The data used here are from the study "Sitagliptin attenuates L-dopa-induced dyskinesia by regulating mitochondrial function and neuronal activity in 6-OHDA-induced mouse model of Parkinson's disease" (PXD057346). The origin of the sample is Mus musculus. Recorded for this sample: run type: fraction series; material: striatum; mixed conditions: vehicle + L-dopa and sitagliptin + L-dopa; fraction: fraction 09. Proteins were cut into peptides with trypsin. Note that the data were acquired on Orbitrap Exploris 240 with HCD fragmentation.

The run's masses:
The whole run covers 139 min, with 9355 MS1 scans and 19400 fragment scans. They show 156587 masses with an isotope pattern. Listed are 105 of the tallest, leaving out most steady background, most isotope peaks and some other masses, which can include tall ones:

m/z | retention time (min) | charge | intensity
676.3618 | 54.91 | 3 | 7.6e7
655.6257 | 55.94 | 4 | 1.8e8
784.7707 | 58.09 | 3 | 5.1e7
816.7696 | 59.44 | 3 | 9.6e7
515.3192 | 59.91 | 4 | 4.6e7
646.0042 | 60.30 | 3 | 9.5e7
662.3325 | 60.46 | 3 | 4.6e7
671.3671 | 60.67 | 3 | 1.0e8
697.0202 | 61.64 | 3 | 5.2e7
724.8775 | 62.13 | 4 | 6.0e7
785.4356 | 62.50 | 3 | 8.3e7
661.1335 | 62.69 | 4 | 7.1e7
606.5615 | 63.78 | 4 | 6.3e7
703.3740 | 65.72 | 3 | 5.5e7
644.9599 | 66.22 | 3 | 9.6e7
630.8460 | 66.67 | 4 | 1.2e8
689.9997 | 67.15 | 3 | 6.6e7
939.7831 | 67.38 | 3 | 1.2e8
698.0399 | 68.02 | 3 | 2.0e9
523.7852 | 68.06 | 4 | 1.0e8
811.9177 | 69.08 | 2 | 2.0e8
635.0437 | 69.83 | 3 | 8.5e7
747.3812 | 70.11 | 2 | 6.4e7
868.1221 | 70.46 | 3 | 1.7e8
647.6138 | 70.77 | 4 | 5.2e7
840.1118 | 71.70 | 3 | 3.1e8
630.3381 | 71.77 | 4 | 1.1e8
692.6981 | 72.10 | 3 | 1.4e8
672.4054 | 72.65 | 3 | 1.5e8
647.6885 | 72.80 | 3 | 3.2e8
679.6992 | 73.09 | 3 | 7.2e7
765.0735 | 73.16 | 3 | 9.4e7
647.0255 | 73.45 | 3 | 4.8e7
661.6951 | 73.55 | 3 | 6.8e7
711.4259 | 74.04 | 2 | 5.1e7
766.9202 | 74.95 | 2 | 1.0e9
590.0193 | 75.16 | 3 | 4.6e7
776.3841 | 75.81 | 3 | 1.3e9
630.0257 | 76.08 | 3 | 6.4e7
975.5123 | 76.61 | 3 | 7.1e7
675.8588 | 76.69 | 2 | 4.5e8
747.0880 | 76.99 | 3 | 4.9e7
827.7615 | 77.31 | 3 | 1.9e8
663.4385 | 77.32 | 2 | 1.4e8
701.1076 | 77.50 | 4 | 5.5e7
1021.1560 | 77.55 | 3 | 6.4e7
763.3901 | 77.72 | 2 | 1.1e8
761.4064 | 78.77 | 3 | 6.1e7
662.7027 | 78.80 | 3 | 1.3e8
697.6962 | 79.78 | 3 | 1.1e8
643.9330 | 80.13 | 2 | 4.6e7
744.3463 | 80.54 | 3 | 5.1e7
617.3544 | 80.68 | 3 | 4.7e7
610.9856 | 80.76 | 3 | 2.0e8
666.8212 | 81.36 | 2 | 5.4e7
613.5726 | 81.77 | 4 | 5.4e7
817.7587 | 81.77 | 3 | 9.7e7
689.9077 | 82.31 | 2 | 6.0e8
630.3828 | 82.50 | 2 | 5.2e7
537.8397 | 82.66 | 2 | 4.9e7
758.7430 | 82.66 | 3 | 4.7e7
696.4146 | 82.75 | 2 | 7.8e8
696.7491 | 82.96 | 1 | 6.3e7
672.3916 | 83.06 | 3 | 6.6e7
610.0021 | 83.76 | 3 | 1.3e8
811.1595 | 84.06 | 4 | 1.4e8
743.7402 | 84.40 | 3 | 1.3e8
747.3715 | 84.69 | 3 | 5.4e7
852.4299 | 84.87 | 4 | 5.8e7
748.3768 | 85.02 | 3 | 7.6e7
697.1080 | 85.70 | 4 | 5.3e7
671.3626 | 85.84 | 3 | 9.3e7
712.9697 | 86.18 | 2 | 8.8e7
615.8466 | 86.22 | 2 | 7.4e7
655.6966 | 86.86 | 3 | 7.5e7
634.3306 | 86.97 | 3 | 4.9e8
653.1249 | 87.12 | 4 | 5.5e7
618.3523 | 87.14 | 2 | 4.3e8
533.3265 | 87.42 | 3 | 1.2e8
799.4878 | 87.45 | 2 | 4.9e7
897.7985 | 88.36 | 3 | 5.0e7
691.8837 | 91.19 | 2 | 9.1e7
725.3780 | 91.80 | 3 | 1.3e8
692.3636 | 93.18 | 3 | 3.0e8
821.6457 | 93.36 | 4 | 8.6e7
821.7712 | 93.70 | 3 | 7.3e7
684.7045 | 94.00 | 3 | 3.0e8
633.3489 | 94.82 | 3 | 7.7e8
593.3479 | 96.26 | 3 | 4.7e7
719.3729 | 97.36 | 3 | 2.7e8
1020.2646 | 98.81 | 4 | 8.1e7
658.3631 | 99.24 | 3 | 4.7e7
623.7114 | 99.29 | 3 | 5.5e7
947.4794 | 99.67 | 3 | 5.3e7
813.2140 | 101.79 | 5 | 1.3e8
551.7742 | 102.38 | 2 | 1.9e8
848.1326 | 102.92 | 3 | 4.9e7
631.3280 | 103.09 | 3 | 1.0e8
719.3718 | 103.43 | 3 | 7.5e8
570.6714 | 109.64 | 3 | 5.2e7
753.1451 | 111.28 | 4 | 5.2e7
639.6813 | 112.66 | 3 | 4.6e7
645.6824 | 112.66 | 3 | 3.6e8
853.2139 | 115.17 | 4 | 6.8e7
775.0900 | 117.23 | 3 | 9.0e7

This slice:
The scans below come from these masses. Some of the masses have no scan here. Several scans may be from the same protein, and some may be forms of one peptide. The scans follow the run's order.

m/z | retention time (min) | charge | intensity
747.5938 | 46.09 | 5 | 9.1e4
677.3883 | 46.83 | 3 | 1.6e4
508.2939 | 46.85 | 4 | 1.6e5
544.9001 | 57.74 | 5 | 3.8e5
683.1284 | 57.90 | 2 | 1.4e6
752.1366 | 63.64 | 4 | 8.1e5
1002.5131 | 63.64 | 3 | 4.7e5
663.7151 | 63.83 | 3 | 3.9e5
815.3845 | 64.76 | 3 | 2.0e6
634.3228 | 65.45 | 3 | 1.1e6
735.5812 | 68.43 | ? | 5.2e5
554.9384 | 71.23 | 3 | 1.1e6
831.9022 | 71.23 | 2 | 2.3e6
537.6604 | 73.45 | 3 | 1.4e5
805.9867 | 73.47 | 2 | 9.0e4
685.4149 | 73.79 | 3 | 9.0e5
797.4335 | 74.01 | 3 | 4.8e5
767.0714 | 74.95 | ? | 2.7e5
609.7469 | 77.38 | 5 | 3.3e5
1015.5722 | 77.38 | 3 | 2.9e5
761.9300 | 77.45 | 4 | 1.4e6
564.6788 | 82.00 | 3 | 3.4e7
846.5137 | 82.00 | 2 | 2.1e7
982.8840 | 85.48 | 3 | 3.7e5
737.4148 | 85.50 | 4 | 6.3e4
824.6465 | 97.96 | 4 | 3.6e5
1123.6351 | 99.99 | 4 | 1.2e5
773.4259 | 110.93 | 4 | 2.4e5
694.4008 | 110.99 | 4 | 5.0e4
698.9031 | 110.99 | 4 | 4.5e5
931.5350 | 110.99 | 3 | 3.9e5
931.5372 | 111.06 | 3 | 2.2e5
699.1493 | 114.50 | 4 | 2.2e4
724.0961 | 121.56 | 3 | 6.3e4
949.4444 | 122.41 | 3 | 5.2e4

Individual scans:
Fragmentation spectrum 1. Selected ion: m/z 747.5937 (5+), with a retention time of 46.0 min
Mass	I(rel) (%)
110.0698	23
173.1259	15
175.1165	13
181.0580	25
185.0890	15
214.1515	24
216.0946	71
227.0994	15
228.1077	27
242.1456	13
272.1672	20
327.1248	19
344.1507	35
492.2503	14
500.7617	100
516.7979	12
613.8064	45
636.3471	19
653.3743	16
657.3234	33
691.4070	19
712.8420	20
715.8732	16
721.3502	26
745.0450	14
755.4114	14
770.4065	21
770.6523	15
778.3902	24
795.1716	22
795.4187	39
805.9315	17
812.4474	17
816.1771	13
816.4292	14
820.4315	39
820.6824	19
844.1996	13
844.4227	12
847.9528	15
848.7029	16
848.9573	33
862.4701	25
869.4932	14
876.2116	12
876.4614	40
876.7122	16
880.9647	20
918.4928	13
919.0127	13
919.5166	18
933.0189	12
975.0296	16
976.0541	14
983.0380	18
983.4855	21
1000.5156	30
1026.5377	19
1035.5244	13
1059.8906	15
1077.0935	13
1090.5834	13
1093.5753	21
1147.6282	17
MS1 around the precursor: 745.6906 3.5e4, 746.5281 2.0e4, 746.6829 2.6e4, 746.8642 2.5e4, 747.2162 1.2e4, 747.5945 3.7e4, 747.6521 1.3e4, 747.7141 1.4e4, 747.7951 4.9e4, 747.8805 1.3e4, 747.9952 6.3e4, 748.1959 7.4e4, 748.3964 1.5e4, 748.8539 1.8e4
Fragment ions: 175.1165 y1 | 272.1672 y2 | 653.3743 y6 | 816.4292 y7 | 1000.5156 y9 | 500.7617 y9++ | 613.8064 y11++ | 657.3234 y12++ | 721.3502 y13++ | 1026.5377 y27+++ | 216.0946 b2 | 344.1507 b3 | 1090.5834 b19++ | 636.3471 y6-NH3 | 983.4855 y9-NH3 | 492.2503 y9-NH3++ | 712.8420 y13-NH3++ | 327.1248 b3-NH3
Suggested sequence: SQQLTVSAAQK[+229.1629]PRPSSGNLLQSPEPSYGPARPR
Match confidence: 90%
Close rivals: none
Protein: Ras/Rap GTPase-activating protein SynGAP (Syngap1, F6SEU4)

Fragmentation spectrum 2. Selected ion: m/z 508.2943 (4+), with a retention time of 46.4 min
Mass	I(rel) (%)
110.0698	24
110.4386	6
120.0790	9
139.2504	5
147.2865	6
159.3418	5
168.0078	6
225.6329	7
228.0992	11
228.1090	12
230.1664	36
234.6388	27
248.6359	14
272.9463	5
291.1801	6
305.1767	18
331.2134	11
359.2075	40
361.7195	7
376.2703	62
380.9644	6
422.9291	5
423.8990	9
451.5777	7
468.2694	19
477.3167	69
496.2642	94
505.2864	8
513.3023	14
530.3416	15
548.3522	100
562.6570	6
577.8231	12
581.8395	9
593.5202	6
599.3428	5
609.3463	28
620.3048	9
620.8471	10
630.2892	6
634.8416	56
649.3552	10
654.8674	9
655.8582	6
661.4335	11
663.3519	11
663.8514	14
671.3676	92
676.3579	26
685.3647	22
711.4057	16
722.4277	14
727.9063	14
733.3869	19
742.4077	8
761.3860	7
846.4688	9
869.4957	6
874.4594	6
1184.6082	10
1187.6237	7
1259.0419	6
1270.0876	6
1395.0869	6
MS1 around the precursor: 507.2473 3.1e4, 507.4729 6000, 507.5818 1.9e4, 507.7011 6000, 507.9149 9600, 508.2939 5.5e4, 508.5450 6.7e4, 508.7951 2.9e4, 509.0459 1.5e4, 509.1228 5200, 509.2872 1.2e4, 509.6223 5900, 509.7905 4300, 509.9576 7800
Fragment ions: 376.2703 y1 | 477.3167 y2 | 548.3522 y3 | 661.4335 y4 | 654.8674 y9++ | 711.4057 y10++ | 359.2075 b1 | 496.2642 b2 | 248.6359 b2++ | 609.3463 b3 | 305.1767 b3++ | 722.4277 b4 | 361.7195 b4++ | 869.4957 b5 | 513.3023 b6++ | 577.8231 b7++ | 634.8416 b8++ | 685.3647 b9++ | 530.3416 y3-H2O | 676.3579 b9-H2O++ | 733.3869 b10-NH3++ | 331.2134 a1 | 468.2694 a2 | 110.0698 imm. H | 120.0790 imm. F | 230.1664 intact tag
Suggested sequence: [+229.1629]-EHLIFRENTLATK[+229.1629]
Match confidence: 99%
Close rivals: none
Protein: Ras/Rap GTPase-activating protein SynGAP (Syngap1, F6SEU4) (or a close relative)

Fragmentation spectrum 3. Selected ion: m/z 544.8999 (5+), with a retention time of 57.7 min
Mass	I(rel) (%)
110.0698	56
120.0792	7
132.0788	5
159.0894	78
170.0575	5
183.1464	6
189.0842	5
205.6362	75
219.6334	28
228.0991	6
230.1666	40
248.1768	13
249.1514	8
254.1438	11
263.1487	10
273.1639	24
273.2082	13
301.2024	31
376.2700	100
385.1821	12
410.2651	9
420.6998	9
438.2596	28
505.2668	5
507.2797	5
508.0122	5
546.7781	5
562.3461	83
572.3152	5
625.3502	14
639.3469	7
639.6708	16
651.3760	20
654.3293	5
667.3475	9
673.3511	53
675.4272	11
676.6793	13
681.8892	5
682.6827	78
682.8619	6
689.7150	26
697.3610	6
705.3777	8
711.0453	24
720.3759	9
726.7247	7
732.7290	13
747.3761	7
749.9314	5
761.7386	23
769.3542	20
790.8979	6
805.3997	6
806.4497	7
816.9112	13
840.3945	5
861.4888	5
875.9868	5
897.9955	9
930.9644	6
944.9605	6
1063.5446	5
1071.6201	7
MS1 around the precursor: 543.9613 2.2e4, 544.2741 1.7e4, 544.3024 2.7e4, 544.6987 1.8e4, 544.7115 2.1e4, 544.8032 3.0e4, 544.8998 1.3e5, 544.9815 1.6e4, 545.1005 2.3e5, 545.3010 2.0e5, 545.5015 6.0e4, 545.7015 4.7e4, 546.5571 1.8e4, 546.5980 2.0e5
Fragment ions: 376.2700 y1 | 562.3461 y2 | 675.4272 y3 | 861.4888 y5 | 1071.6201 y7 | 806.4497 y12++ | 651.3760 y15+++ | 689.7150 y16+++ | 732.7290 y17+++ | 761.7386 y18+++ | 301.2024 b1 | 438.2596 b2 | 219.6334 b2++ | 263.1487 b3++ | 654.3293 b4 | 769.3542 b5 | 385.1821 b5++ | 840.3945 b6 | 420.6998 b6++ | 747.3761 b12++ | 639.6708 b16+++ | 682.6827 b17+++ | 720.3759 b18+++ | 273.1639 y2-NH3++ | 875.9868 y13-NH3++ | 507.2797 b3-H2O | 254.1438 b3-H2O++ | 546.7781 b8-NH3++ | 816.9112 b13-NH3++ | 273.2082 a1 | 410.2651 a2 | 110.0698 imm. H | 159.0894 imm. W | 230.1666 intact tag
Suggested sequence: [+229.1629]-AHSEDAIRNAAQRPLGELWK[+229.1629]
Match confidence: 99%
Close rivals: none
Protein: Thymidylate kinase (Dtymk, P97930)

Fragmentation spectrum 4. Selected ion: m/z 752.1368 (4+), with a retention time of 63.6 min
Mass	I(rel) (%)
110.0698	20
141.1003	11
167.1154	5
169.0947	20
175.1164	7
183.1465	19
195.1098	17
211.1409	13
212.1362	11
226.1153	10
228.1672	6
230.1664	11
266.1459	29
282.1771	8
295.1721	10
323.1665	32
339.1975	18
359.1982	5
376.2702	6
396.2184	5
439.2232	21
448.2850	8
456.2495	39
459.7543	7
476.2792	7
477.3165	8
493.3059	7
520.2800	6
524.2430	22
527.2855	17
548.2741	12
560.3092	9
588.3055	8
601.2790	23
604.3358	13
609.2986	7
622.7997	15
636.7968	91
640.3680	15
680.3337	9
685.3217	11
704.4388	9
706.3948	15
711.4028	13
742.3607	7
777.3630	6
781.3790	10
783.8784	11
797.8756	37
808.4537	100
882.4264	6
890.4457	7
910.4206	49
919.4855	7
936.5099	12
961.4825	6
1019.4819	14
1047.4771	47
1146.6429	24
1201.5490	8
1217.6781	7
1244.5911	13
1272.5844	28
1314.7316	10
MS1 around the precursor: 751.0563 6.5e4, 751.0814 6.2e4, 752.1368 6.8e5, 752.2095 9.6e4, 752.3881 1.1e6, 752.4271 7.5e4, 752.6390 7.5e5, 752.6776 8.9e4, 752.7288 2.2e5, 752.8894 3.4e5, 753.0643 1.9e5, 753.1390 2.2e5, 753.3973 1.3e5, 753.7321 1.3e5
Fragment ions: 175.1164 y1 | 359.1982 y3 | 456.2495 y4 | 527.2855 y5 | 640.3680 y6 | 711.4028 y7 | 808.4537 y8 | 936.5099 y9 | 1146.6429 y11 | 1217.6781 y12 | 1314.7316 y13 | 706.3948 y14++ | 609.2986 b3 | 680.3337 b4 | 781.3790 b5 | 910.4206 b6 | 1047.4771 b7 | 524.2430 b7++ | 1201.5490 b9 | 601.2790 b9++ | 1272.5844 b10 | 636.7968 b10++ | 685.3217 b11++ | 797.8756 b13++ | 439.2232 y4-NH3 | 396.2184 y8-NH3++ | 919.4855 y9-NH3 | 459.7543 y9-H2O++ | 882.4264 a6 | 1019.4819 a7 | 1244.5911 a10 | 141.1003 internal-AP-CO | 167.1154 internal-PP-CO | 169.0947 internal-AP | 183.1465 internal-PL-CO | 195.1098 internal-PP | 211.1409 internal-PL | 226.1153 internal-PQ | 266.1459 internal-APP | 282.1771 internal-APL | 323.1665 internal-PPQ | 339.1975 internal-PLQ | 476.2792 internal-PPAPL | 548.2741 internal-PGAPPQ | 588.3055 internal-PPQPPA | 604.3358 internal-PPAPLQ | 110.0698 imm. H | 230.1664 intact tag
Suggested sequence: [+229.1629]-YSEATEHPGAPPQPPAPLQPALAPPSR
Match confidence: 99%
Close rivals: none
Protein: Microtubule-associated protein 6 (Map6, Q7TSJ2)

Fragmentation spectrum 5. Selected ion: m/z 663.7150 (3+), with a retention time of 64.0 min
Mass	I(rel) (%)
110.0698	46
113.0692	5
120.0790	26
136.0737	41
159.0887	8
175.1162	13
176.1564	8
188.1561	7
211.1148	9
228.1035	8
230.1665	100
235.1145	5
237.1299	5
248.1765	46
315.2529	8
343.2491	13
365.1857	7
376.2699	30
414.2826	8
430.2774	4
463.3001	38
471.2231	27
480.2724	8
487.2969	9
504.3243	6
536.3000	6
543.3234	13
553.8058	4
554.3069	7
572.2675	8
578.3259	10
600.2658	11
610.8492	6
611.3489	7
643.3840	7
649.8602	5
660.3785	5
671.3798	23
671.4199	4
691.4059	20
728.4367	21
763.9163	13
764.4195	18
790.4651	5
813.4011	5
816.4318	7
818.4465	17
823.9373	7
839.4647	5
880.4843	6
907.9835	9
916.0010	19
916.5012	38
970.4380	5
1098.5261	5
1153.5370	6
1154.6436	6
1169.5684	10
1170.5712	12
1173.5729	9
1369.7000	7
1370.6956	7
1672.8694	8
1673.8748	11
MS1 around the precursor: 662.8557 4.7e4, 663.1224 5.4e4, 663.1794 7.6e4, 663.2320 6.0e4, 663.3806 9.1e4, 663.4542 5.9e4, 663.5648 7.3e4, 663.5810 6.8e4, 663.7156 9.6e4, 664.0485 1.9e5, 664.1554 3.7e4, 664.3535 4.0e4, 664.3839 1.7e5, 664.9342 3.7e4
Fragment ions: 376.2699 y1 | 463.3001 y2 | 578.3259 y3 | 691.4059 y4 | 823.9373 y12++ | 343.2491 b1 | 414.2826 b2 | 543.3234 b3 | 671.3798 b4 | 818.4465 b5 | 536.3000 b7++ | 649.8602 b9++ | 763.9163 b11++ | 1154.6436 y8-NH3 | 315.2529 a1 | 643.3840 a4 | 120.0790 imm. F | 230.1665 intact tag | 764.4195 b11++ M+1
Suggested sequence: [+229.1629]-LAEQFPRQVLDSK[+229.1629]
Match confidence: 99%
Close rivals: none
Protein: Transcription factor BTF3 homolog 4 (Btf3l4, Q9CQH7)

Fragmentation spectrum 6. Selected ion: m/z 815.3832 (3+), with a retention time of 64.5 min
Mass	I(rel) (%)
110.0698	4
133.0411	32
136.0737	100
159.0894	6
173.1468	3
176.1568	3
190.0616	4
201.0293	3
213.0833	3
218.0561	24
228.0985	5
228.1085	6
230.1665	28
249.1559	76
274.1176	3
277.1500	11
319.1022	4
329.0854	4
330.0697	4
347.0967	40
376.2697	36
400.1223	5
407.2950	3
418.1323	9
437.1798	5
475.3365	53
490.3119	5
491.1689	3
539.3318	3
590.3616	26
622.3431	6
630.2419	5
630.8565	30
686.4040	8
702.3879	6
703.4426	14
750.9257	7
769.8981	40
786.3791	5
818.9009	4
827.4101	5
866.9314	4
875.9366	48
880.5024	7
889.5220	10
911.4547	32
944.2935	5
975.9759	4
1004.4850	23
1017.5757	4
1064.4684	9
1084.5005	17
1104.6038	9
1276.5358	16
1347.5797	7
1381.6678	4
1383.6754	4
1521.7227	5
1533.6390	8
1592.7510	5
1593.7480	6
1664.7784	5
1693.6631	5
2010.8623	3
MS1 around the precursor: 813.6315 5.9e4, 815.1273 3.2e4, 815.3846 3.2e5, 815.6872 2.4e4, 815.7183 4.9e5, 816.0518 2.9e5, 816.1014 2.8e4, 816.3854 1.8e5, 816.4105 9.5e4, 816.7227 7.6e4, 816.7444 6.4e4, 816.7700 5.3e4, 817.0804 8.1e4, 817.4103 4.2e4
Fragment ions: 376.2697 y1 | 475.3365 y2 | 590.3616 y3 | 703.4426 y4 | 889.5220 y5 | 1017.5757 y6 | 1104.6038 y7 | 630.8565 y8++ | 769.8981 y10++ | 827.4101 y11++ | 875.9366 y12++ | 911.4547 y13++ | 975.9759 y14++ | 1004.4850 y15++ | 1084.5005 y16++ | 277.1500 b2 | 437.1798 b3 | 622.3431 y8-NH3++ | 818.9009 y11-NH3++ | 866.9314 y12-H2O++ | 249.1559 a2 | 190.0616 internal-C[+57.0215]G-CO | 213.0833 internal-PD | 218.0561 internal-C[+57.0215]G | 274.1176 internal-IC[+57.0215] | 329.0854 internal-C[+57.0215]GE-H2O | 347.0967 internal-C[+57.0215]GE | 418.1323 internal-C[+57.0215]GEA | 491.1689 internal-PDYD | 133.0411 imm. C(cam) | 136.0737 imm. Y | 159.0894 imm. W | 230.1665 intact tag
Suggested sequence: YIC[+57.0215]GEAPDYDRSQWLDVK[+229.1629]
Match confidence: 99%
Close rivals: none
Protein: Glutathione S-transferase Mu 5 (Gstm5, P48774)

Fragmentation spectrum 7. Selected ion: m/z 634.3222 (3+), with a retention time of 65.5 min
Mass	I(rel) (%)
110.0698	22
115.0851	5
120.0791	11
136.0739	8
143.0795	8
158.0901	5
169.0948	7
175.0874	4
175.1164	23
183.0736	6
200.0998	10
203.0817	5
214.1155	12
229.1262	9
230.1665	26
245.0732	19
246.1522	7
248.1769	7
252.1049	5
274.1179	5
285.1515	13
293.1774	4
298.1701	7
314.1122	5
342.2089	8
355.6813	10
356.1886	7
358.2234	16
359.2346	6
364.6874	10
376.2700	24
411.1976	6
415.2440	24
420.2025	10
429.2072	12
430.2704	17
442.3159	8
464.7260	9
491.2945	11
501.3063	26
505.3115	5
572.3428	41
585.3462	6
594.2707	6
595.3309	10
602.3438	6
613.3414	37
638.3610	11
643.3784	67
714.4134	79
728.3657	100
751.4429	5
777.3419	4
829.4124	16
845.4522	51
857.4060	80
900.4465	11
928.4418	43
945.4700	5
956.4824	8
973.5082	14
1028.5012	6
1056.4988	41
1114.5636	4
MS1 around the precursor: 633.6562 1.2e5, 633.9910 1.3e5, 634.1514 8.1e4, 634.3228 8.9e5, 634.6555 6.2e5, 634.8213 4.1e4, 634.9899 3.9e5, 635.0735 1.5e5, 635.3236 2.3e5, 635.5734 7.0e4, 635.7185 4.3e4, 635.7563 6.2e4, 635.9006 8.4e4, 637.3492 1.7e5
Fragment ions: 175.1164 y1 | 246.1522 y2 | 359.2346 y3 | 430.2704 y4 | 501.3063 y5 | 572.3428 y6 | 643.3784 y7 | 714.4134 y8 | 845.4522 y9 | 973.5082 y10 | 358.2234 b1 | 415.2440 b2 | 613.3414 b4 | 728.3657 b5 | 857.4060 b6 | 928.4418 b7 | 1056.4988 b8 | 158.0901 y1-NH3 | 229.1262 y2-NH3 | 342.2089 y3-NH3 | 956.4824 y10-NH3 | 595.3309 b4-H2O | 585.3462 a4 | 829.4124 a6 | 900.4465 a7 | 1028.5012 a8 | 115.0851 internal-AA-CO | 143.0795 internal-AA | 175.0874 internal-MA-CO | 200.0998 internal-AQ | 203.0817 internal-MA | 214.1155 internal-AAA | 245.0732 internal-DE | 274.1179 internal-MAA | 285.1515 internal-AAAA | 230.1665 intact tag
Suggested sequence: [+229.1629]-QGPTDEAQMAAAAALAR
Match confidence: 99%
Close rivals: none
Protein: UBX domain-containing protein 6 (Ubxn6, Q99PL6)

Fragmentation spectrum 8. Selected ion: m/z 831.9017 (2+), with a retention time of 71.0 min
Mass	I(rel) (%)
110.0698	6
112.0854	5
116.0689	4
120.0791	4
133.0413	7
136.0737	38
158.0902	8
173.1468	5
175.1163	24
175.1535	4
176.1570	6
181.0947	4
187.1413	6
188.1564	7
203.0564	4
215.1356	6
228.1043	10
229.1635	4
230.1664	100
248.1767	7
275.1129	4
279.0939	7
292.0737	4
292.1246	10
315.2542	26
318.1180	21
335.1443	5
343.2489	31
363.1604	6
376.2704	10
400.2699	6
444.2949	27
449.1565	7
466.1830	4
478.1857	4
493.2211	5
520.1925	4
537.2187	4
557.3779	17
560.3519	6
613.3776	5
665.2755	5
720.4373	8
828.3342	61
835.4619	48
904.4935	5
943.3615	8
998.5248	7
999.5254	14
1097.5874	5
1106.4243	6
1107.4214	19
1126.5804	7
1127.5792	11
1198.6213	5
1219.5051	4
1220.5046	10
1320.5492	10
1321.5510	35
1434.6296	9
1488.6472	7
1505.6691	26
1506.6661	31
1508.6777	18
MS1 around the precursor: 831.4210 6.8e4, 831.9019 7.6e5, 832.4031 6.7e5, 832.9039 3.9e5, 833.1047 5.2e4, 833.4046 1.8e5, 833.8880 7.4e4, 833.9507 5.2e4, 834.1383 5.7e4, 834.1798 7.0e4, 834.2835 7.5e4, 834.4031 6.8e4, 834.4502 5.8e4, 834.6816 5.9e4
Fragment ions: 175.1163 y1 | 335.1443 y2 | 466.1830 y3 | 537.2187 y4 | 665.2755 y5 | 828.3342 y6 | 943.3615 y7 | 1106.4243 y8 | 1219.5051 y9 | 1320.5492 y10 | 343.2489 b1 | 444.2949 b2 | 557.3779 b3 | 720.4373 b4 | 835.4619 b5 | 998.5248 b6 | 1126.5804 b7 | 158.0902 y1-NH3 | 318.1180 y2-NH3 | 449.1565 y3-NH3 | 520.1925 y4-NH3 | 315.2542 a1 | 187.1413 internal-TL-CO | 215.1356 internal-TL | 279.0939 internal-YD | 292.0737 internal-MC[+57.0215] | 292.1246 internal-YQ | 363.1604 internal-YQA | 478.1857 internal-DYQA | 493.2211 internal-TLYD | 112.0854 imm. R-NH3 | 133.0413 imm. C(cam) | 136.0737 imm. Y | 230.1664 intact tag
Suggested sequence: [+229.1629]-ITLYDYQAMC[+57.0215]R
Match confidence: 99%
Close rivals: none
Protein: Voltage-dependent calcium channel subunit alpha-2/delta-3 (Cacna2d3, Q9Z1L5)

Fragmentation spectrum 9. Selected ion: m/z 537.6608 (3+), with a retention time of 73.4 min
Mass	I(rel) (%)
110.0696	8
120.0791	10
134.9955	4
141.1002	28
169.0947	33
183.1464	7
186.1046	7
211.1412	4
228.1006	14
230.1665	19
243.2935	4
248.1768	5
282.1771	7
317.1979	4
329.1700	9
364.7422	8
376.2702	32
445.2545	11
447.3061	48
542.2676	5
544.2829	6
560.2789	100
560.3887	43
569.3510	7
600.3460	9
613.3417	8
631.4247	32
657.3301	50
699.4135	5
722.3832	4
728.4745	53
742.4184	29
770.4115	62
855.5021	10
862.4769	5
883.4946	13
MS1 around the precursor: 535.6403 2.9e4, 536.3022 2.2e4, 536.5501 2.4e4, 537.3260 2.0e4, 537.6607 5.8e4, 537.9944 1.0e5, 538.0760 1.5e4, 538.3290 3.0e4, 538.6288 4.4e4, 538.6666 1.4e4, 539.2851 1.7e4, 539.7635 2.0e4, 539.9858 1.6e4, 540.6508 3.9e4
Fragment ions: 376.2702 y1 | 447.3061 y2 | 560.3887 y3 | 631.4247 y4 | 728.4745 y5 | 364.7422 y5++ | 317.1979 b1 | 445.2545 b2 | 560.2789 b3 | 657.3301 b4 | 770.4115 b5 | 883.4946 b6 | 542.2676 b3-H2O | 742.4184 a5 | 855.5021 a6 | 141.1002 internal-PA-CO | 169.0947 internal-PA | 183.1464 internal-PI-CO | 211.1412 internal-PI | 282.1771 internal-IPA | 230.1665 intact tag
Suggested sequence: [+229.1629]-SQDPIIPALAK[+229.1629]
Match confidence: 99%
Close rivals: none
Protein: Microtubule-associated protein 6 (Map6, Q7TSJ2)

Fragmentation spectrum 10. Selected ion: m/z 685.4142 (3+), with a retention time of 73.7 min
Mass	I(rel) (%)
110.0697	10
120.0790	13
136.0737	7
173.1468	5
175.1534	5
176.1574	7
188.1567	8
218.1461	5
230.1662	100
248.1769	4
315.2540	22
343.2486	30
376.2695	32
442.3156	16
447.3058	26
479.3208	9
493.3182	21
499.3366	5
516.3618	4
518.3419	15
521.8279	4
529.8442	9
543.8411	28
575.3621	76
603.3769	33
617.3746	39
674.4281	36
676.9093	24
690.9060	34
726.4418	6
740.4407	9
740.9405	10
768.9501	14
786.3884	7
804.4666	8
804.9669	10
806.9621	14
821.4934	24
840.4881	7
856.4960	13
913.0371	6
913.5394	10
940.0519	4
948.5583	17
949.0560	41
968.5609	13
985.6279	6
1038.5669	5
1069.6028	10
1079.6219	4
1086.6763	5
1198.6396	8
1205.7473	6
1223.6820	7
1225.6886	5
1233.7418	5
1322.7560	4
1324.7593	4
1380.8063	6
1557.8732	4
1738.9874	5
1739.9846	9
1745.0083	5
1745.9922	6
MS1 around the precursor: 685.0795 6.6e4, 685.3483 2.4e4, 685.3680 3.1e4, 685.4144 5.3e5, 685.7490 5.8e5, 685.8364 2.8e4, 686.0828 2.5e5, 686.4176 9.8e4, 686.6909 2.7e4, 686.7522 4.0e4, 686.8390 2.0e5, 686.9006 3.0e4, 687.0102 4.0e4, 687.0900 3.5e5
Fragment ions: 376.2695 y1 | 447.3058 y2 | 518.3419 y3 | 575.3621 y4 | 674.4281 y5 | 821.4934 y6 | 968.5609 y7 | 1069.6028 y8 | 1198.6396 y9 | 806.9621 y11++ | 856.4960 y12++ | 343.2486 b1 | 442.3156 b2 | 499.3366 b3 | 985.6279 b5 | 493.3182 b5++ | 1086.6763 b6 | 543.8411 b6++ | 1233.7418 b7 | 617.3746 b7++ | 1380.8063 b8 | 690.9060 b8++ | 740.4407 b9++ | 768.9501 b10++ | 804.4666 b11++ | 315.2540 a1 | 1205.7473 a7 | 120.0790 imm. F | 230.1662 intact tag | 740.9405 b9++ M+1 | 804.9669 b11++ M+1
Suggested sequence: [+229.1629]-LVGK[+229.1629]ETFFVGAAK[+229.1629]
Match confidence: 99%
Close rivals: none
Protein: Fas apoptotic inhibitory molecule 1 (Faim, Q9WUD8)

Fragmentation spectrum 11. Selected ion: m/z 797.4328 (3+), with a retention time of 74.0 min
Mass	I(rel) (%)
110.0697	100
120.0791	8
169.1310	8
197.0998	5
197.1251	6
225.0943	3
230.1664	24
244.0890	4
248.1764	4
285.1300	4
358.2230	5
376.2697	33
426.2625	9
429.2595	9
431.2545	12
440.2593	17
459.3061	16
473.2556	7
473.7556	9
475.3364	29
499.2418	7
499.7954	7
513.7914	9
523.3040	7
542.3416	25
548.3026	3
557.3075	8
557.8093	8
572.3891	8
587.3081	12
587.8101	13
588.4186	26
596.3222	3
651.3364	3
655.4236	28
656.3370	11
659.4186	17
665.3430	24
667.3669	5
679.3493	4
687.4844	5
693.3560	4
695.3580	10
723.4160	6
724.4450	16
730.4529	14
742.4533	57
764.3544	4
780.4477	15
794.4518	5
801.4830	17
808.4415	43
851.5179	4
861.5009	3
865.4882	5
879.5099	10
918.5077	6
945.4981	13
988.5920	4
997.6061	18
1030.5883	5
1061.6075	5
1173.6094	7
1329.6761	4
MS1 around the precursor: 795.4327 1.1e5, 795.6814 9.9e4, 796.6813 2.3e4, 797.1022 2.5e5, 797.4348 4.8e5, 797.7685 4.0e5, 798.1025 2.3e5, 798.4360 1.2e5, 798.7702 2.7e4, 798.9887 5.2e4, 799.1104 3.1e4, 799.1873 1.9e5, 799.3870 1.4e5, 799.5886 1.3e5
Fragment ions: 376.2697 y1 | 523.3040 y2 | 723.4160 y4 | 794.4518 y5 | 865.4882 y6 | 1061.6075 y8 | 358.2230 b1 | 429.2595 b2 | 542.3416 b3 | 655.4236 b4 | 742.4533 b5 | 879.5099 b6 | 440.2593 b6++ | 513.7914 b7++ | 557.3075 b8++ | 1329.6761 b10 | 665.3430 b10++ | 459.3061 y2-CH4SO | 572.3891 y3-CH4SO | 659.4186 y4-CH4SO | 730.4529 y5-CH4SO | 997.6061 y8-CH4SO | 724.4450 b5-H2O | 861.5009 b6-H2O | 431.2545 b6-H2O++ | 548.3026 b8-H2O++ | 656.3370 b10-H2O++ | 851.5179 a6 | 169.1310 internal-PV-CO | 197.0998 internal-SH-CO | 197.1251 internal-PV | 225.0943 internal-SH | 285.1300 internal-HF | 110.0697 imm. H | 120.0791 imm. F | 230.1664 intact tag | 557.8093 b8++ M+1
Suggested sequence: [+229.1629]-QAILSHFSTDPVAASIM[+15.9949]K[+229.1629]
Match confidence: 99%
Close rivals: none
Protein: UBX domain-containing protein 6 (Ubxn6, Q99PL6)

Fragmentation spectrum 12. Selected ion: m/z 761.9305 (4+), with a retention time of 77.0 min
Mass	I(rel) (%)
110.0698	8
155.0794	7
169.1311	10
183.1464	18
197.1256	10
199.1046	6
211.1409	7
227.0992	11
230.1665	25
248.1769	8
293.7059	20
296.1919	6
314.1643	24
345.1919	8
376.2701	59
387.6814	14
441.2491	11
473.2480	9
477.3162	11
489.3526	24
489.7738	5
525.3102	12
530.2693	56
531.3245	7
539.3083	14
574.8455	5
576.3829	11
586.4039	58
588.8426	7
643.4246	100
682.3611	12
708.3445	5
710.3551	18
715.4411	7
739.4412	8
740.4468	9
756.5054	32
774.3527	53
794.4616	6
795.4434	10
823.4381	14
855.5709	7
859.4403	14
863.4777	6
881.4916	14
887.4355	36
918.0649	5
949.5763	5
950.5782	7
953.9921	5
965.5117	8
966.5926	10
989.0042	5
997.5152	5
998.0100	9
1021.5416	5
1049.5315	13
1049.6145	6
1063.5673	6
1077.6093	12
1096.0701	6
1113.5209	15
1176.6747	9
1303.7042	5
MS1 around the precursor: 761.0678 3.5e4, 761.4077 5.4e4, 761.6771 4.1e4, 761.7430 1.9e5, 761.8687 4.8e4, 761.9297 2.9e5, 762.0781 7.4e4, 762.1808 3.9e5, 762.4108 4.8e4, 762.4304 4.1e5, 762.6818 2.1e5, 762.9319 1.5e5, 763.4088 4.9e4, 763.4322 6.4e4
Fragment ions: 376.2701 y1 | 489.3526 y2 | 586.4039 y3 | 293.7059 y3++ | 643.4246 y4 | 756.5054 y5 | 855.5709 y6 | 918.0649 y13++ | 966.5926 y14++ | 345.1919 b1 | 473.2480 b2 | 530.2693 b3 | 774.3527 b5 | 887.4355 b6 | 1113.5209 b8 | 953.9921 b13++ | 997.5152 b14++ | 710.3551 b5-CH4SO | 823.4381 b6-CH4SO | 1049.5315 b8-CH4SO | 989.0042 b14-NH3++ | 859.4403 a6 | 155.0794 internal-GP | 169.1311 internal-PV-CO | 183.1464 internal-LP-CO | 197.1256 internal-PV | 199.1046 internal-PE-CO | 211.1409 internal-LP | 227.0992 internal-PE | 296.1919 internal-PVV | 794.4616 internal-PPK[+229.1629]NQ | 881.4916 internal-PPK[+229.1629]NQS | 230.1665 intact tag | 998.0100 b14++ M+1
Suggested sequence: [+229.1629]-DQGPM[+15.9949]LPEPPK[+229.1629]NQSPVVLGPIK[+229.1629]
Match confidence: 99%
Close rivals: none
Protein: Microtubule-associated protein 6 (Map6, Q7TSJ2)

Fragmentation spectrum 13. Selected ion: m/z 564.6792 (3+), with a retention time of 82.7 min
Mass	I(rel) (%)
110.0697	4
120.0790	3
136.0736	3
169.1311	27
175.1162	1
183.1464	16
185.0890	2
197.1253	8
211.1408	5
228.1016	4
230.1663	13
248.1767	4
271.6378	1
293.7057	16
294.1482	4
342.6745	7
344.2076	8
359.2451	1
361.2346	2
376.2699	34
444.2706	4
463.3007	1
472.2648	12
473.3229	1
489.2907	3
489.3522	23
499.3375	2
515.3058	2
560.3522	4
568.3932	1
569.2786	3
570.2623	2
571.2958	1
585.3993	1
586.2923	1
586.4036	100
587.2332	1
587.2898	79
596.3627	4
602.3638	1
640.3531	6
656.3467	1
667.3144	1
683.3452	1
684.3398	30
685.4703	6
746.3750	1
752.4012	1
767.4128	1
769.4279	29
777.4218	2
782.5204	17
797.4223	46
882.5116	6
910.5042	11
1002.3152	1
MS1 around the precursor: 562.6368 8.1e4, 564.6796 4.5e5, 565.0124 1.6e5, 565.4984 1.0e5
Fragment ions: 376.2699 y1 | 489.3522 y2 | 586.4036 y3 | 293.7057 y3++ | 685.4703 y4 | 782.5204 y5 | 344.2076 b1 | 472.2648 b2 | 587.2898 b3 | 684.3398 b4 | 797.4223 b5 | 910.5042 b6 | 359.2451 y1-NH3 | 568.3932 y3-H2O | 569.2786 b3-H2O | 570.2623 b3-NH3 | 667.3144 b4-NH3 | 444.2706 a2 | 656.3467 a4 | 769.4279 a5 | 882.5116 a6 | 169.1311 internal-PV-CO | 183.1464 internal-PI-CO | 197.1253 internal-PV | 211.1408 internal-PI | 230.1663 intact tag
Suggested sequence: [+229.1629]-NQDPIIPVPLK[+229.1629]
Match confidence: 99%
Close rivals: none
Protein: Microtubule-associated protein 6 (Map6, Q7TSJ2)

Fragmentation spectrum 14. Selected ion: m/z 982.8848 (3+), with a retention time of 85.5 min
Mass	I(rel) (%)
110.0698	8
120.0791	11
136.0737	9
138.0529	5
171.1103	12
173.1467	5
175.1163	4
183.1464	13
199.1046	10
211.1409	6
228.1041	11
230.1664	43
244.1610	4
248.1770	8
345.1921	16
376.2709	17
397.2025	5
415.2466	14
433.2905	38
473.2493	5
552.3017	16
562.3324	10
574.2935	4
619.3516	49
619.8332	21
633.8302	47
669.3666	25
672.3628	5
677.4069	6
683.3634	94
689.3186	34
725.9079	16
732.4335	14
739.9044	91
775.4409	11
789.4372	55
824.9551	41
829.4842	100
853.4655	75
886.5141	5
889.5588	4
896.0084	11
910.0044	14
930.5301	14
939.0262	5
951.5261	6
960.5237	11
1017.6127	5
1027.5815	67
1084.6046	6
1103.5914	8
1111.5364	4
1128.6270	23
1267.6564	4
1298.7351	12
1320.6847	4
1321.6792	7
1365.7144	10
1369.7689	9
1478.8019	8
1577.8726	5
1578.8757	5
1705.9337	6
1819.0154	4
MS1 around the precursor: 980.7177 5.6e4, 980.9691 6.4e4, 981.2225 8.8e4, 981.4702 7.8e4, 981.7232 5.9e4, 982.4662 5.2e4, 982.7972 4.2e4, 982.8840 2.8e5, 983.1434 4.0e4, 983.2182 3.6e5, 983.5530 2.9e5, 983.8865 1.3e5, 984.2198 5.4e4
Fragment ions: 376.2709 y1 | 433.2905 y2 | 562.3324 y3 | 619.3516 y4 | 732.4335 y5 | 829.4842 y6 | 415.2466 y6++ | 930.5301 y7 | 1027.5815 y8 | 1128.6270 y9 | 1298.7351 y11 | 1369.7689 y12 | 345.1921 b1 | 473.2493 b2 | 574.2935 b3 | 689.3186 b4 | 1103.5914 b6 | 552.3017 b6++ | 633.8302 b7++ | 1365.7144 b8 | 683.3634 b8++ | 1478.8019 b9 | 739.9044 b9++ | 1577.8726 b10 | 789.4372 b10++ | 824.9551 b11++ | 1705.9337 b12 | 853.4655 b12++ | 1819.0154 b13 | 910.0044 b13++ | 960.5237 b14++ | 951.5261 b14-H2O++ | 171.1103 internal-VA | 183.1464 internal-PL-CO | 199.1046 internal-TP | 211.1409 internal-PL | 397.2025 internal-TPTP | 677.4069 internal-GK[+229.1629]YV | 136.0737 imm. Y | 230.1664 intact tag | 1578.8757 b10 M+1
Suggested sequence: [+229.1629]-DQTDGK[+229.1629]YVLVAGITPTPLGEGK[+229.1629]
Match confidence: 99%
Close rivals: none
Protein: Monofunctional C1-tetrahydrofolate synthase, mitochondrial (Mthfd1l, Q3V3R1)

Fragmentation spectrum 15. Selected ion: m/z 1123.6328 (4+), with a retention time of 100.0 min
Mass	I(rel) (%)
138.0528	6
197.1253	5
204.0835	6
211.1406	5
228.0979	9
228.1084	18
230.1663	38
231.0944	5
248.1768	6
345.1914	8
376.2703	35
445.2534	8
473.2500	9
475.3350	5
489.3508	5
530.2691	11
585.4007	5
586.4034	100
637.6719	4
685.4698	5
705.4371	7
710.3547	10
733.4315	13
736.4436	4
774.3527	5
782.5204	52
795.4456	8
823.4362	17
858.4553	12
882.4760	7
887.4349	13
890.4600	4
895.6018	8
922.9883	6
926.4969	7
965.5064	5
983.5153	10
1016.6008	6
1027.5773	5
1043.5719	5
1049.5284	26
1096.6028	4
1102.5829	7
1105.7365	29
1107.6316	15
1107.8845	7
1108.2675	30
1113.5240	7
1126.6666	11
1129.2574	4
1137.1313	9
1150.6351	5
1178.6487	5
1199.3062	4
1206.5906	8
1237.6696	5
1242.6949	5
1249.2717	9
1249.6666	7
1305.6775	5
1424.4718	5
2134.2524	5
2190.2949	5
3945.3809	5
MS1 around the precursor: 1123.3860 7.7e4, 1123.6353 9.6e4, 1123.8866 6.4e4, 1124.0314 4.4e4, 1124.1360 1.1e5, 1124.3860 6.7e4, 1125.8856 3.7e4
Fragment ions: 376.2703 y1 | 489.3508 y2 | 586.4034 y3 | 685.4698 y4 | 782.5204 y5 | 895.6018 y6 | 1105.7365 y8 | 345.1914 b1 | 473.2500 b2 | 530.2691 b3 | 774.3527 b5 | 887.4349 b6 | 1113.5240 b8 | 890.4600 b12++ | 710.3547 b5-CH4SO | 823.4362 b6-CH4SO | 1049.5284 b8-CH4SO | 445.2534 a2 | 197.1253 internal-PV | 211.1406 internal-LP | 795.4456 internal-PPK[+229.1629]N[+0.9840]Q | 882.4760 internal-PPK[+229.1629]N[+0.9840]QS | 230.1663 intact tag
Suggested sequence: [+229.1629]-DQGPM[+15.9949]LPEPPK[+229.1629]N[+0.9840]QSPVVLGPIK[+229.1629]NQDPIIPVPLK[+229.1629] at M+2
Match confidence: 80%
Close rivals: [+229.1629]-DQGPM[+15.9949]LPEPPK[+229.1629]NQSPVVLGPIK[+229.1629]N[+0.9840]QDPIIPVPLK[+229.1629] at M+2, probability 5%
Protein: Microtubule-associated protein 6 (Map6, Q7TSJ2)

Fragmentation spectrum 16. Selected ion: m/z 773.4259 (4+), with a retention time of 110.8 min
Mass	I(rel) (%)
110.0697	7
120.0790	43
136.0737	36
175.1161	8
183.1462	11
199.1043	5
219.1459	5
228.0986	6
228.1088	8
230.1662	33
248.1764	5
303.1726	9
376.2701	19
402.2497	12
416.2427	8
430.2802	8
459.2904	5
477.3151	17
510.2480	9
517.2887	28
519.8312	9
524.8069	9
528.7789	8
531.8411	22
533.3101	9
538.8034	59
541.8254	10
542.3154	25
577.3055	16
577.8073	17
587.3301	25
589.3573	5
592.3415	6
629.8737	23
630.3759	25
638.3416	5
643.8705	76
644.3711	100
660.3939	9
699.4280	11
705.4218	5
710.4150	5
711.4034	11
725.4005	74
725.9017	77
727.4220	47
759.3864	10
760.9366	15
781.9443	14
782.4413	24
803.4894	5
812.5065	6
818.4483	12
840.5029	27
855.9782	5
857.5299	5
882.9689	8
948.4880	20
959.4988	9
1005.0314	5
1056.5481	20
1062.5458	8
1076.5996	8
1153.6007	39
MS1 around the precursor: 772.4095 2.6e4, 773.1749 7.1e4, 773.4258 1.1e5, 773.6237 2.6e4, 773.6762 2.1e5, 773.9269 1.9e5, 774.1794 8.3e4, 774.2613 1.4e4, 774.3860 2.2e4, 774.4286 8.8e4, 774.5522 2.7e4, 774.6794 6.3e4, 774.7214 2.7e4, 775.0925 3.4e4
Fragment ions: 175.1161 y1 | 303.1726 y2 | 759.3864 y6 | 959.4988 y8 | 1056.5481 y9 | 528.7789 y9++ | 1153.6007 y10 | 577.3055 y10++ | 803.4894 b3 | 402.2497 b3++ | 1076.5996 b5 | 538.8034 b5++ | 587.3301 b6++ | 643.8705 b7++ | 725.4005 b8++ | 781.9443 b9++ | 510.2480 internal-PPSLD | 120.0790 imm. F | 136.0737 imm. Y | 230.1662 intact tag | 577.8073 y10++ M+1 | 644.3711 b7++ M+1 | 725.9017 b8++ M+1 | 782.4413 b9++ M+1
Suggested sequence: [+229.1629]-K[+229.1629]TDLC[+57.0215]PIYIFVQPPSLDVLEQR at M+1
Match confidence: 98%
Close rivals: none
Protein: Guanylate kinase (Guk1, Q64520)

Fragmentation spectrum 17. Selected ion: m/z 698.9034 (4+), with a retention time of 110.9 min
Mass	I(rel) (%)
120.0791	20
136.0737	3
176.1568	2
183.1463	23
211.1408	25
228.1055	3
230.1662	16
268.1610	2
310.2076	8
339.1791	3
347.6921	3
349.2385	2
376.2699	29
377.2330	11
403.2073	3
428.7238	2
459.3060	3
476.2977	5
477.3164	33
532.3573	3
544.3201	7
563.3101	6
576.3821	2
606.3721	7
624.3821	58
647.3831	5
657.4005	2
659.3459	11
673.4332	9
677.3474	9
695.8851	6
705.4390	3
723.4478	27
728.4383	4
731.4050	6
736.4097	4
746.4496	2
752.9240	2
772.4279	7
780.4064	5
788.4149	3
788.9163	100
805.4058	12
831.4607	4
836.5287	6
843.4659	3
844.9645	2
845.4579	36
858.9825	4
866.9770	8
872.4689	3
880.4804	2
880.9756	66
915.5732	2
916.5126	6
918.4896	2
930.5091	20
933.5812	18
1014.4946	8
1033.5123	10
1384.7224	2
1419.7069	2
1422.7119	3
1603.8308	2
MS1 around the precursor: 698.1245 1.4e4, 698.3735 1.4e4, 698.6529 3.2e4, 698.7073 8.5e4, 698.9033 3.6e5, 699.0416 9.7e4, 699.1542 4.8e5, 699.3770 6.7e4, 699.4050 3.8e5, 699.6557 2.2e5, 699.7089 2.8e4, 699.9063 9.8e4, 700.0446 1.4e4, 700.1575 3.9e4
Fragment ions: 376.2699 y1 | 477.3164 y2 | 624.3821 y3 | 723.4478 y4 | 836.5287 y5 | 933.5812 y6 | 377.2330 b1 | 563.3101 b2 | 677.3474 b3 | 805.4058 b4 | 918.4896 b5 | 1033.5123 b6 | 695.8851 b7++ | 731.4050 b8++ | 788.9163 b9++ | 845.4579 b10++ | 880.9756 b11++ | 930.5091 b12++ | 459.3060 y2-H2O | 606.3721 y3-H2O | 705.4390 y4-H2O | 915.5732 y6-H2O | 657.4005 y10-H2O++ | 659.3459 b3-H2O | 780.4064 b9-NH3++ | 872.4689 b11-NH3++ | 349.2385 a1 | 183.1463 internal-PL-CO | 211.1408 internal-PL | 268.1610 internal-AVP | 310.2076 internal-VPL | 544.3201 internal-DK[+229.1629]A | 120.0791 imm. F | 230.1662 intact tag
Suggested sequence: [+229.1629]-FWNQLDK[+229.1629]ADIAVPLVFTK[+229.1629]
Match confidence: 99%
Close rivals: none
Protein: Microtubule-associated protein 6 (Map6, Q7TSJ2)
Further peaks fit a co-eluting peptide: [+229.1629]-FVPYYDLFM[+15.9949]PSLK[+229.1629]/3 at m/z 698.71, with 476.2977 b2 | 576.3821 y3 | 673.4332 y4 | 736.4097 b4 | 1014.4946 b6

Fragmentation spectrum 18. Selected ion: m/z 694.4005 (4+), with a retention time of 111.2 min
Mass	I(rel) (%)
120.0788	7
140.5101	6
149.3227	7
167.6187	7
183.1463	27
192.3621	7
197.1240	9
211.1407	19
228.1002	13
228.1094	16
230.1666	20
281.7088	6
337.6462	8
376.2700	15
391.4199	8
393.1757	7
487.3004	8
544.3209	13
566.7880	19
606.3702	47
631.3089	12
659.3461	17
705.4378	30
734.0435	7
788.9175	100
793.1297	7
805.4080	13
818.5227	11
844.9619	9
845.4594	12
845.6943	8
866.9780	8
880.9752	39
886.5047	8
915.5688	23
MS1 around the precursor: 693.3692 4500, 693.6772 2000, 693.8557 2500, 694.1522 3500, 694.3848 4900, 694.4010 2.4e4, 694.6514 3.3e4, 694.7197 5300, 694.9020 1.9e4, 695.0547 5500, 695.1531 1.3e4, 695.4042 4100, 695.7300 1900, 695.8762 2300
Compared with scan 17, the neutral mass is about 18.01 Da lighter. Recurring here: scan 17's b4, b9++, b10++, b11++ and y1. Moved by the same mass: scan 17's y3 to 606.3702, y4 to 705.4378, y5 to 818.5227, y6 to 915.5688.
Fragment ions: 376.2700 y1 | 606.3702 y3 | 705.4378 y4 | 818.5227 y5 | 915.5688 y6 | 805.4080 b4 | 788.9175 b9++ | 845.4594 b10++ | 880.9752 b11++ | 659.3461 b3-H2O | 183.1463 internal-PL-CO | 197.1240 internal-VP | 211.1407 internal-PL | 544.3209 internal-DK[+229.1629]A | 120.0788 imm. F | 230.1666 intact tag
Suggested sequence: [+229.1629]-FWNQLDK[+229.1629]ADIAVPLVFT[-18.0106]K[+229.1629]
Match confidence: 90%
Close rivals: none
Protein: Microtubule-associated protein 6 (Map6, Q7TSJ2)

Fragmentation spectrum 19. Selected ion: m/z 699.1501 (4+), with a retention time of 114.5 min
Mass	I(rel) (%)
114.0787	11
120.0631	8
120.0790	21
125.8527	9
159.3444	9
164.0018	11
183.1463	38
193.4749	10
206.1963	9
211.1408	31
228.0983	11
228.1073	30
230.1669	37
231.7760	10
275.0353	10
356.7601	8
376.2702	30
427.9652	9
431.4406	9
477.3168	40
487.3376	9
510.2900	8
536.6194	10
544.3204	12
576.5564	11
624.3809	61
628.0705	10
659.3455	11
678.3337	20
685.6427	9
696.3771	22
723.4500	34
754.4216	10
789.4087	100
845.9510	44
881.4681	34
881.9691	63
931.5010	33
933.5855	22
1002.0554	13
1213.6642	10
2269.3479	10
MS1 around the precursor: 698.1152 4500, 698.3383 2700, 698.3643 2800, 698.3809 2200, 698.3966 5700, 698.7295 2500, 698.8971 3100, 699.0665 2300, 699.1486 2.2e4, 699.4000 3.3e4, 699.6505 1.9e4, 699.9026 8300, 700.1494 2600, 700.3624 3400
Compared with scan 17, the neutral mass is about 0.99 Da heavier. Recurring here: scan 17's y1, y2, y3, y4 and y6. Shifted by that mass, divided by the ion's charge: that scan's b3 to 678.3337, b7++ to 696.3771, b9++ to 789.4087, b10++ to 845.9510, b11++ to 881.4681.
Fragment ions: 376.2702 y1 | 477.3168 y2 | 624.3809 y3 | 723.4500 y4 | 933.5855 y6 | 678.3337 b3 | 696.3771 b7++ | 789.4087 b9++ | 845.9510 b10++ | 881.4681 b11++ | 183.1463 internal-PL-CO | 211.1408 internal-PL | 544.3204 internal-DK[+229.1629]A | 659.3455 internal-DK[+229.1629]AD | 120.0790 imm. F | 230.1669 intact tag | 881.9691 b11++ M+1
Suggested sequence: [+229.1629]-FWN[+0.9840]QLDK[+229.1629]ADIAVPLVFTK[+229.1629]
Match confidence: 95%
Close rivals: none
Protein: Microtubule-associated protein 6 (Map6, Q7TSJ2)

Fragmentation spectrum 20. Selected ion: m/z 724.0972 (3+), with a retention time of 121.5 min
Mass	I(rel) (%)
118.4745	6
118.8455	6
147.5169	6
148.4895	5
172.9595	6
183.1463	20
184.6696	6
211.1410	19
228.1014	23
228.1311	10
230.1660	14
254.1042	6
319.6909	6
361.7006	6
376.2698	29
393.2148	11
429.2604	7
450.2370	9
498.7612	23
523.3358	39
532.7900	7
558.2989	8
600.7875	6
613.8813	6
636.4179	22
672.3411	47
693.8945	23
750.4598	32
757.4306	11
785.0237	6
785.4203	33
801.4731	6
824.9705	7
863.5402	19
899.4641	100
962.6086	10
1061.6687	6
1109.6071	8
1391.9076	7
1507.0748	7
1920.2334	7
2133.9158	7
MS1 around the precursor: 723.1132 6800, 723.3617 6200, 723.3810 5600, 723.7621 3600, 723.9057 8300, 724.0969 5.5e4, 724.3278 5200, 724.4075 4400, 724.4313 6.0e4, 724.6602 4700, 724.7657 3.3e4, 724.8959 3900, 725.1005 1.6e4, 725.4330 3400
Fragment ions: 376.2698 y1 | 523.3358 y2 | 636.4179 y3 | 750.4598 y4 | 863.5402 y5 | 962.6086 y6 | 1061.6687 y7 | 429.2604 b2 | 558.2989 b3 | 672.3411 b4 | 785.4203 b5 | 899.4641 b6 | 1109.6071 b8 | 757.4306 a5 | 183.1463 internal-PL-CO | 211.1410 internal-PL | 228.1311 internal-NL | 230.1660 intact tag
Suggested sequence: [+229.1629]-AQENLNPLVVLNLFK[+229.1629]
Match confidence: 99%
Close rivals: none
Protein: DNA-directed RNA polymerase subunit (Polr3a, B2RXC6)

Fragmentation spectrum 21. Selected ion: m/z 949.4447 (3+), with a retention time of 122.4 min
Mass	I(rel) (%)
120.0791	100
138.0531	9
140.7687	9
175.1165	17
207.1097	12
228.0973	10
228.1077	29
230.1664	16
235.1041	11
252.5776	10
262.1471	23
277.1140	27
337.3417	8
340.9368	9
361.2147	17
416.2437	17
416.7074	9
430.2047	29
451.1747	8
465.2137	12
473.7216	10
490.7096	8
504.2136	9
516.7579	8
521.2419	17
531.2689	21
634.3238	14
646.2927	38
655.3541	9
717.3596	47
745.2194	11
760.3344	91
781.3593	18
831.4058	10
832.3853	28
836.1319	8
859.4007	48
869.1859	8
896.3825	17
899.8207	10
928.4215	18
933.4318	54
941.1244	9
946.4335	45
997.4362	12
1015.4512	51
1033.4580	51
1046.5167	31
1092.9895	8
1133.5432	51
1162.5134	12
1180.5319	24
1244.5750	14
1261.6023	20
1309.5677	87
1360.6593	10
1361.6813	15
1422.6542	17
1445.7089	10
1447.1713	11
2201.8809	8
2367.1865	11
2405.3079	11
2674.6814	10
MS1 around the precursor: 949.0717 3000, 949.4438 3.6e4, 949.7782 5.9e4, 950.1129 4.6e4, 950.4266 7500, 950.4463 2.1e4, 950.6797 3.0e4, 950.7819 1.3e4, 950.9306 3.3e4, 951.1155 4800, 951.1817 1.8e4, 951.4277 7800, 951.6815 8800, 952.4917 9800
Fragment ions: 175.1165 y1 | 262.1471 y2 | 361.2147 y3 | 521.2419 y4 | 634.3238 y5 | 781.3593 y6 | 896.3825 y7 | 997.4362 y8 | 416.2437 b1 | 531.2689 b2 | 646.2927 b3 | 760.3344 b4 | 859.4007 b5 | 946.4335 b6 | 1033.4580 b7 | 1180.5319 b8 | 1309.5677 b9 | 1422.6542 b10 | 504.2136 y4-NH3 | 717.3596 y6-CH4SO | 832.3853 y7-CH4SO | 933.4318 y8-CH4SO | 490.7096 y8-NH3++ | 1046.5167 y9-CH4SO | 1133.5432 y10-CH4SO | 1261.6023 y11-CH4SO | 928.4215 b6-H2O | 1015.4512 b7-H2O | 1162.5134 b8-H2O | 831.4058 a5 | 207.1097 internal-SF-CO | 235.1041 internal-SF | 277.1140 internal-FE | 451.1747 internal-SSFE | 120.0791 imm. F | 230.1664 intact tag
Suggested sequence: [+229.1629]-WDDNVSSFEIVQSITDM[+15.9949]LC[+57.0215]VSR
Match confidence: 99%
Close rivals: none
Protein: StAR-related lipid transfer protein 5 (Stard5, Q9EPQ7)

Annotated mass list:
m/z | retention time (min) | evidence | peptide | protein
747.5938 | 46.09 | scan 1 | SQQLTVSAAQK[+229.1629]PRPSSGNLLQSPEPSYGPARPR | Syngap1
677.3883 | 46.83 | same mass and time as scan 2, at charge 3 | [+229.1629]-EHLIFRENTLATK[+229.1629] | Syngap1 (or a close relative)
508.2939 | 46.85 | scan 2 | [+229.1629]-EHLIFRENTLATK[+229.1629] | Syngap1 (or a close relative)
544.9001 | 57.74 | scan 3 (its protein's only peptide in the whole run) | [+229.1629]-AHSEDAIRNAAQRPLGELWK[+229.1629] | Dtymk (rests on one peptide)
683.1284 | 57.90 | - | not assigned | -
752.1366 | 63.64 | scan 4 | [+229.1629]-YSEATEHPGAPPQPPAPLQPALAPPSR | Map6
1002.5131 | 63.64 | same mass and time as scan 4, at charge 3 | [+229.1629]-YSEATEHPGAPPQPPAPLQPALAPPSR | Map6
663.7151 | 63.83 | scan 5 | [+229.1629]-LAEQFPRQVLDSK[+229.1629] | Btf3l4
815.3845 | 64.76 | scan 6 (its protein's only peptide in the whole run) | YIC[+57.0215]GEAPDYDRSQWLDVK[+229.1629] | Gstm5 (rests on one peptide)
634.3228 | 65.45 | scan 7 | [+229.1629]-QGPTDEAQMAAAAALAR | Ubxn6
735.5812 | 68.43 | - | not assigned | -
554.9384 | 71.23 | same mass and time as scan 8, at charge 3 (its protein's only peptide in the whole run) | [+229.1629]-ITLYDYQAMC[+57.0215]R | Cacna2d3 (rests on one peptide)
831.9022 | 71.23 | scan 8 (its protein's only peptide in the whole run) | [+229.1629]-ITLYDYQAMC[+57.0215]R | Cacna2d3 (rests on one peptide)
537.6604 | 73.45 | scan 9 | [+229.1629]-SQDPIIPALAK[+229.1629] | Map6
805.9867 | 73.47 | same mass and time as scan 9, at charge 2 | [+229.1629]-SQDPIIPALAK[+229.1629] | Map6
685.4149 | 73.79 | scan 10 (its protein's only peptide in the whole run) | [+229.1629]-LVGK[+229.1629]ETFFVGAAK[+229.1629] | Faim (rests on one peptide)
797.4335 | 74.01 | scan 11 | [+229.1629]-QAILSHFSTDPVAASIM[+15.9949]K[+229.1629] | Ubxn6
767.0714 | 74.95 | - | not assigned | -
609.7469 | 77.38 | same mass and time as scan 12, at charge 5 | [+229.1629]-DQGPM[+15.9949]LPEPPK[+229.1629]NQSPVVLGPIK[+229.1629] | Map6
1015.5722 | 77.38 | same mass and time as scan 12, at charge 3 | [+229.1629]-DQGPM[+15.9949]LPEPPK[+229.1629]NQSPVVLGPIK[+229.1629] | Map6
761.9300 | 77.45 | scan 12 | [+229.1629]-DQGPM[+15.9949]LPEPPK[+229.1629]NQSPVVLGPIK[+229.1629] | Map6
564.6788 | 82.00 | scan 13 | [+229.1629]-NQDPIIPVPLK[+229.1629] | Map6
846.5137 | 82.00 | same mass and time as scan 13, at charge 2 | [+229.1629]-NQDPIIPVPLK[+229.1629] | Map6
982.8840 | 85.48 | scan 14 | [+229.1629]-DQTDGK[+229.1629]YVLVAGITPTPLGEGK[+229.1629] | Mthfd1l
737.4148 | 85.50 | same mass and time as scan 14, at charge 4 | [+229.1629]-DQTDGK[+229.1629]YVLVAGITPTPLGEGK[+229.1629] | Mthfd1l
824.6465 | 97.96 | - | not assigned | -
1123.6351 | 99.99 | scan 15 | [+229.1629]-DQGPM[+15.9949]LPEPPK[+229.1629]N[+0.9840]QSPVVLGPIK[+229.1629]NQDPIIPVPLK[+229.1629] at M+2 (uncertain) | Map6
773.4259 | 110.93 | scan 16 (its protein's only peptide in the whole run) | [+229.1629]-K[+229.1629]TDLC[+57.0215]PIYIFVQPPSLDVLEQR at M+1 | Guk1 (rests on one peptide)
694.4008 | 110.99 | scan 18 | [+229.1629]-FWNQLDK[+229.1629]ADIAVPLVFT[-18.0106]K[+229.1629] | Map6
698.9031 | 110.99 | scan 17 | [+229.1629]-FWNQLDK[+229.1629]ADIAVPLVFTK[+229.1629] | Map6
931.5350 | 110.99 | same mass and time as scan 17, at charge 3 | [+229.1629]-FWNQLDK[+229.1629]ADIAVPLVFTK[+229.1629] | Map6
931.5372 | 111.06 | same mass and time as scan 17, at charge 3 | [+229.1629]-FWNQLDK[+229.1629]ADIAVPLVFTK[+229.1629] | Map6
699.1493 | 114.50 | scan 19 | [+229.1629]-FWN[+0.9840]QLDK[+229.1629]ADIAVPLVFTK[+229.1629] | Map6
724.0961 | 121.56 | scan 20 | [+229.1629]-AQENLNPLVVLNLFK[+229.1629] | Polr3a
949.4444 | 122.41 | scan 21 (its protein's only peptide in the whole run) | [+229.1629]-WDDNVSSFEIVQSITDM[+15.9949]LC[+57.0215]VSR | Stard5 (rests on one peptide)

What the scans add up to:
- Scans 1 and 2: 2 peptides of Ras/Rap GTPase-activating protein SynGAP (Syngap1, F6SEU4). These scans cover residues 480-492 and 1070-1102 of its 1340 residues. 1 of the peptides could also come from a close relative.
- Scans 4, 9, 12, 13, 15, 17, 18 and 19: 6 peptides of Microtubule-associated protein 6 (Map6, Q7TSJ2). These scans cover residues 15-59 and 808-851 of its 906 residues.
- Scans 7 and 11: 2 peptides of UBX domain-containing protein 6 (Ubxn6, Q99PL6). These scans cover residues 46-62 and 143-160 of its 442 residues.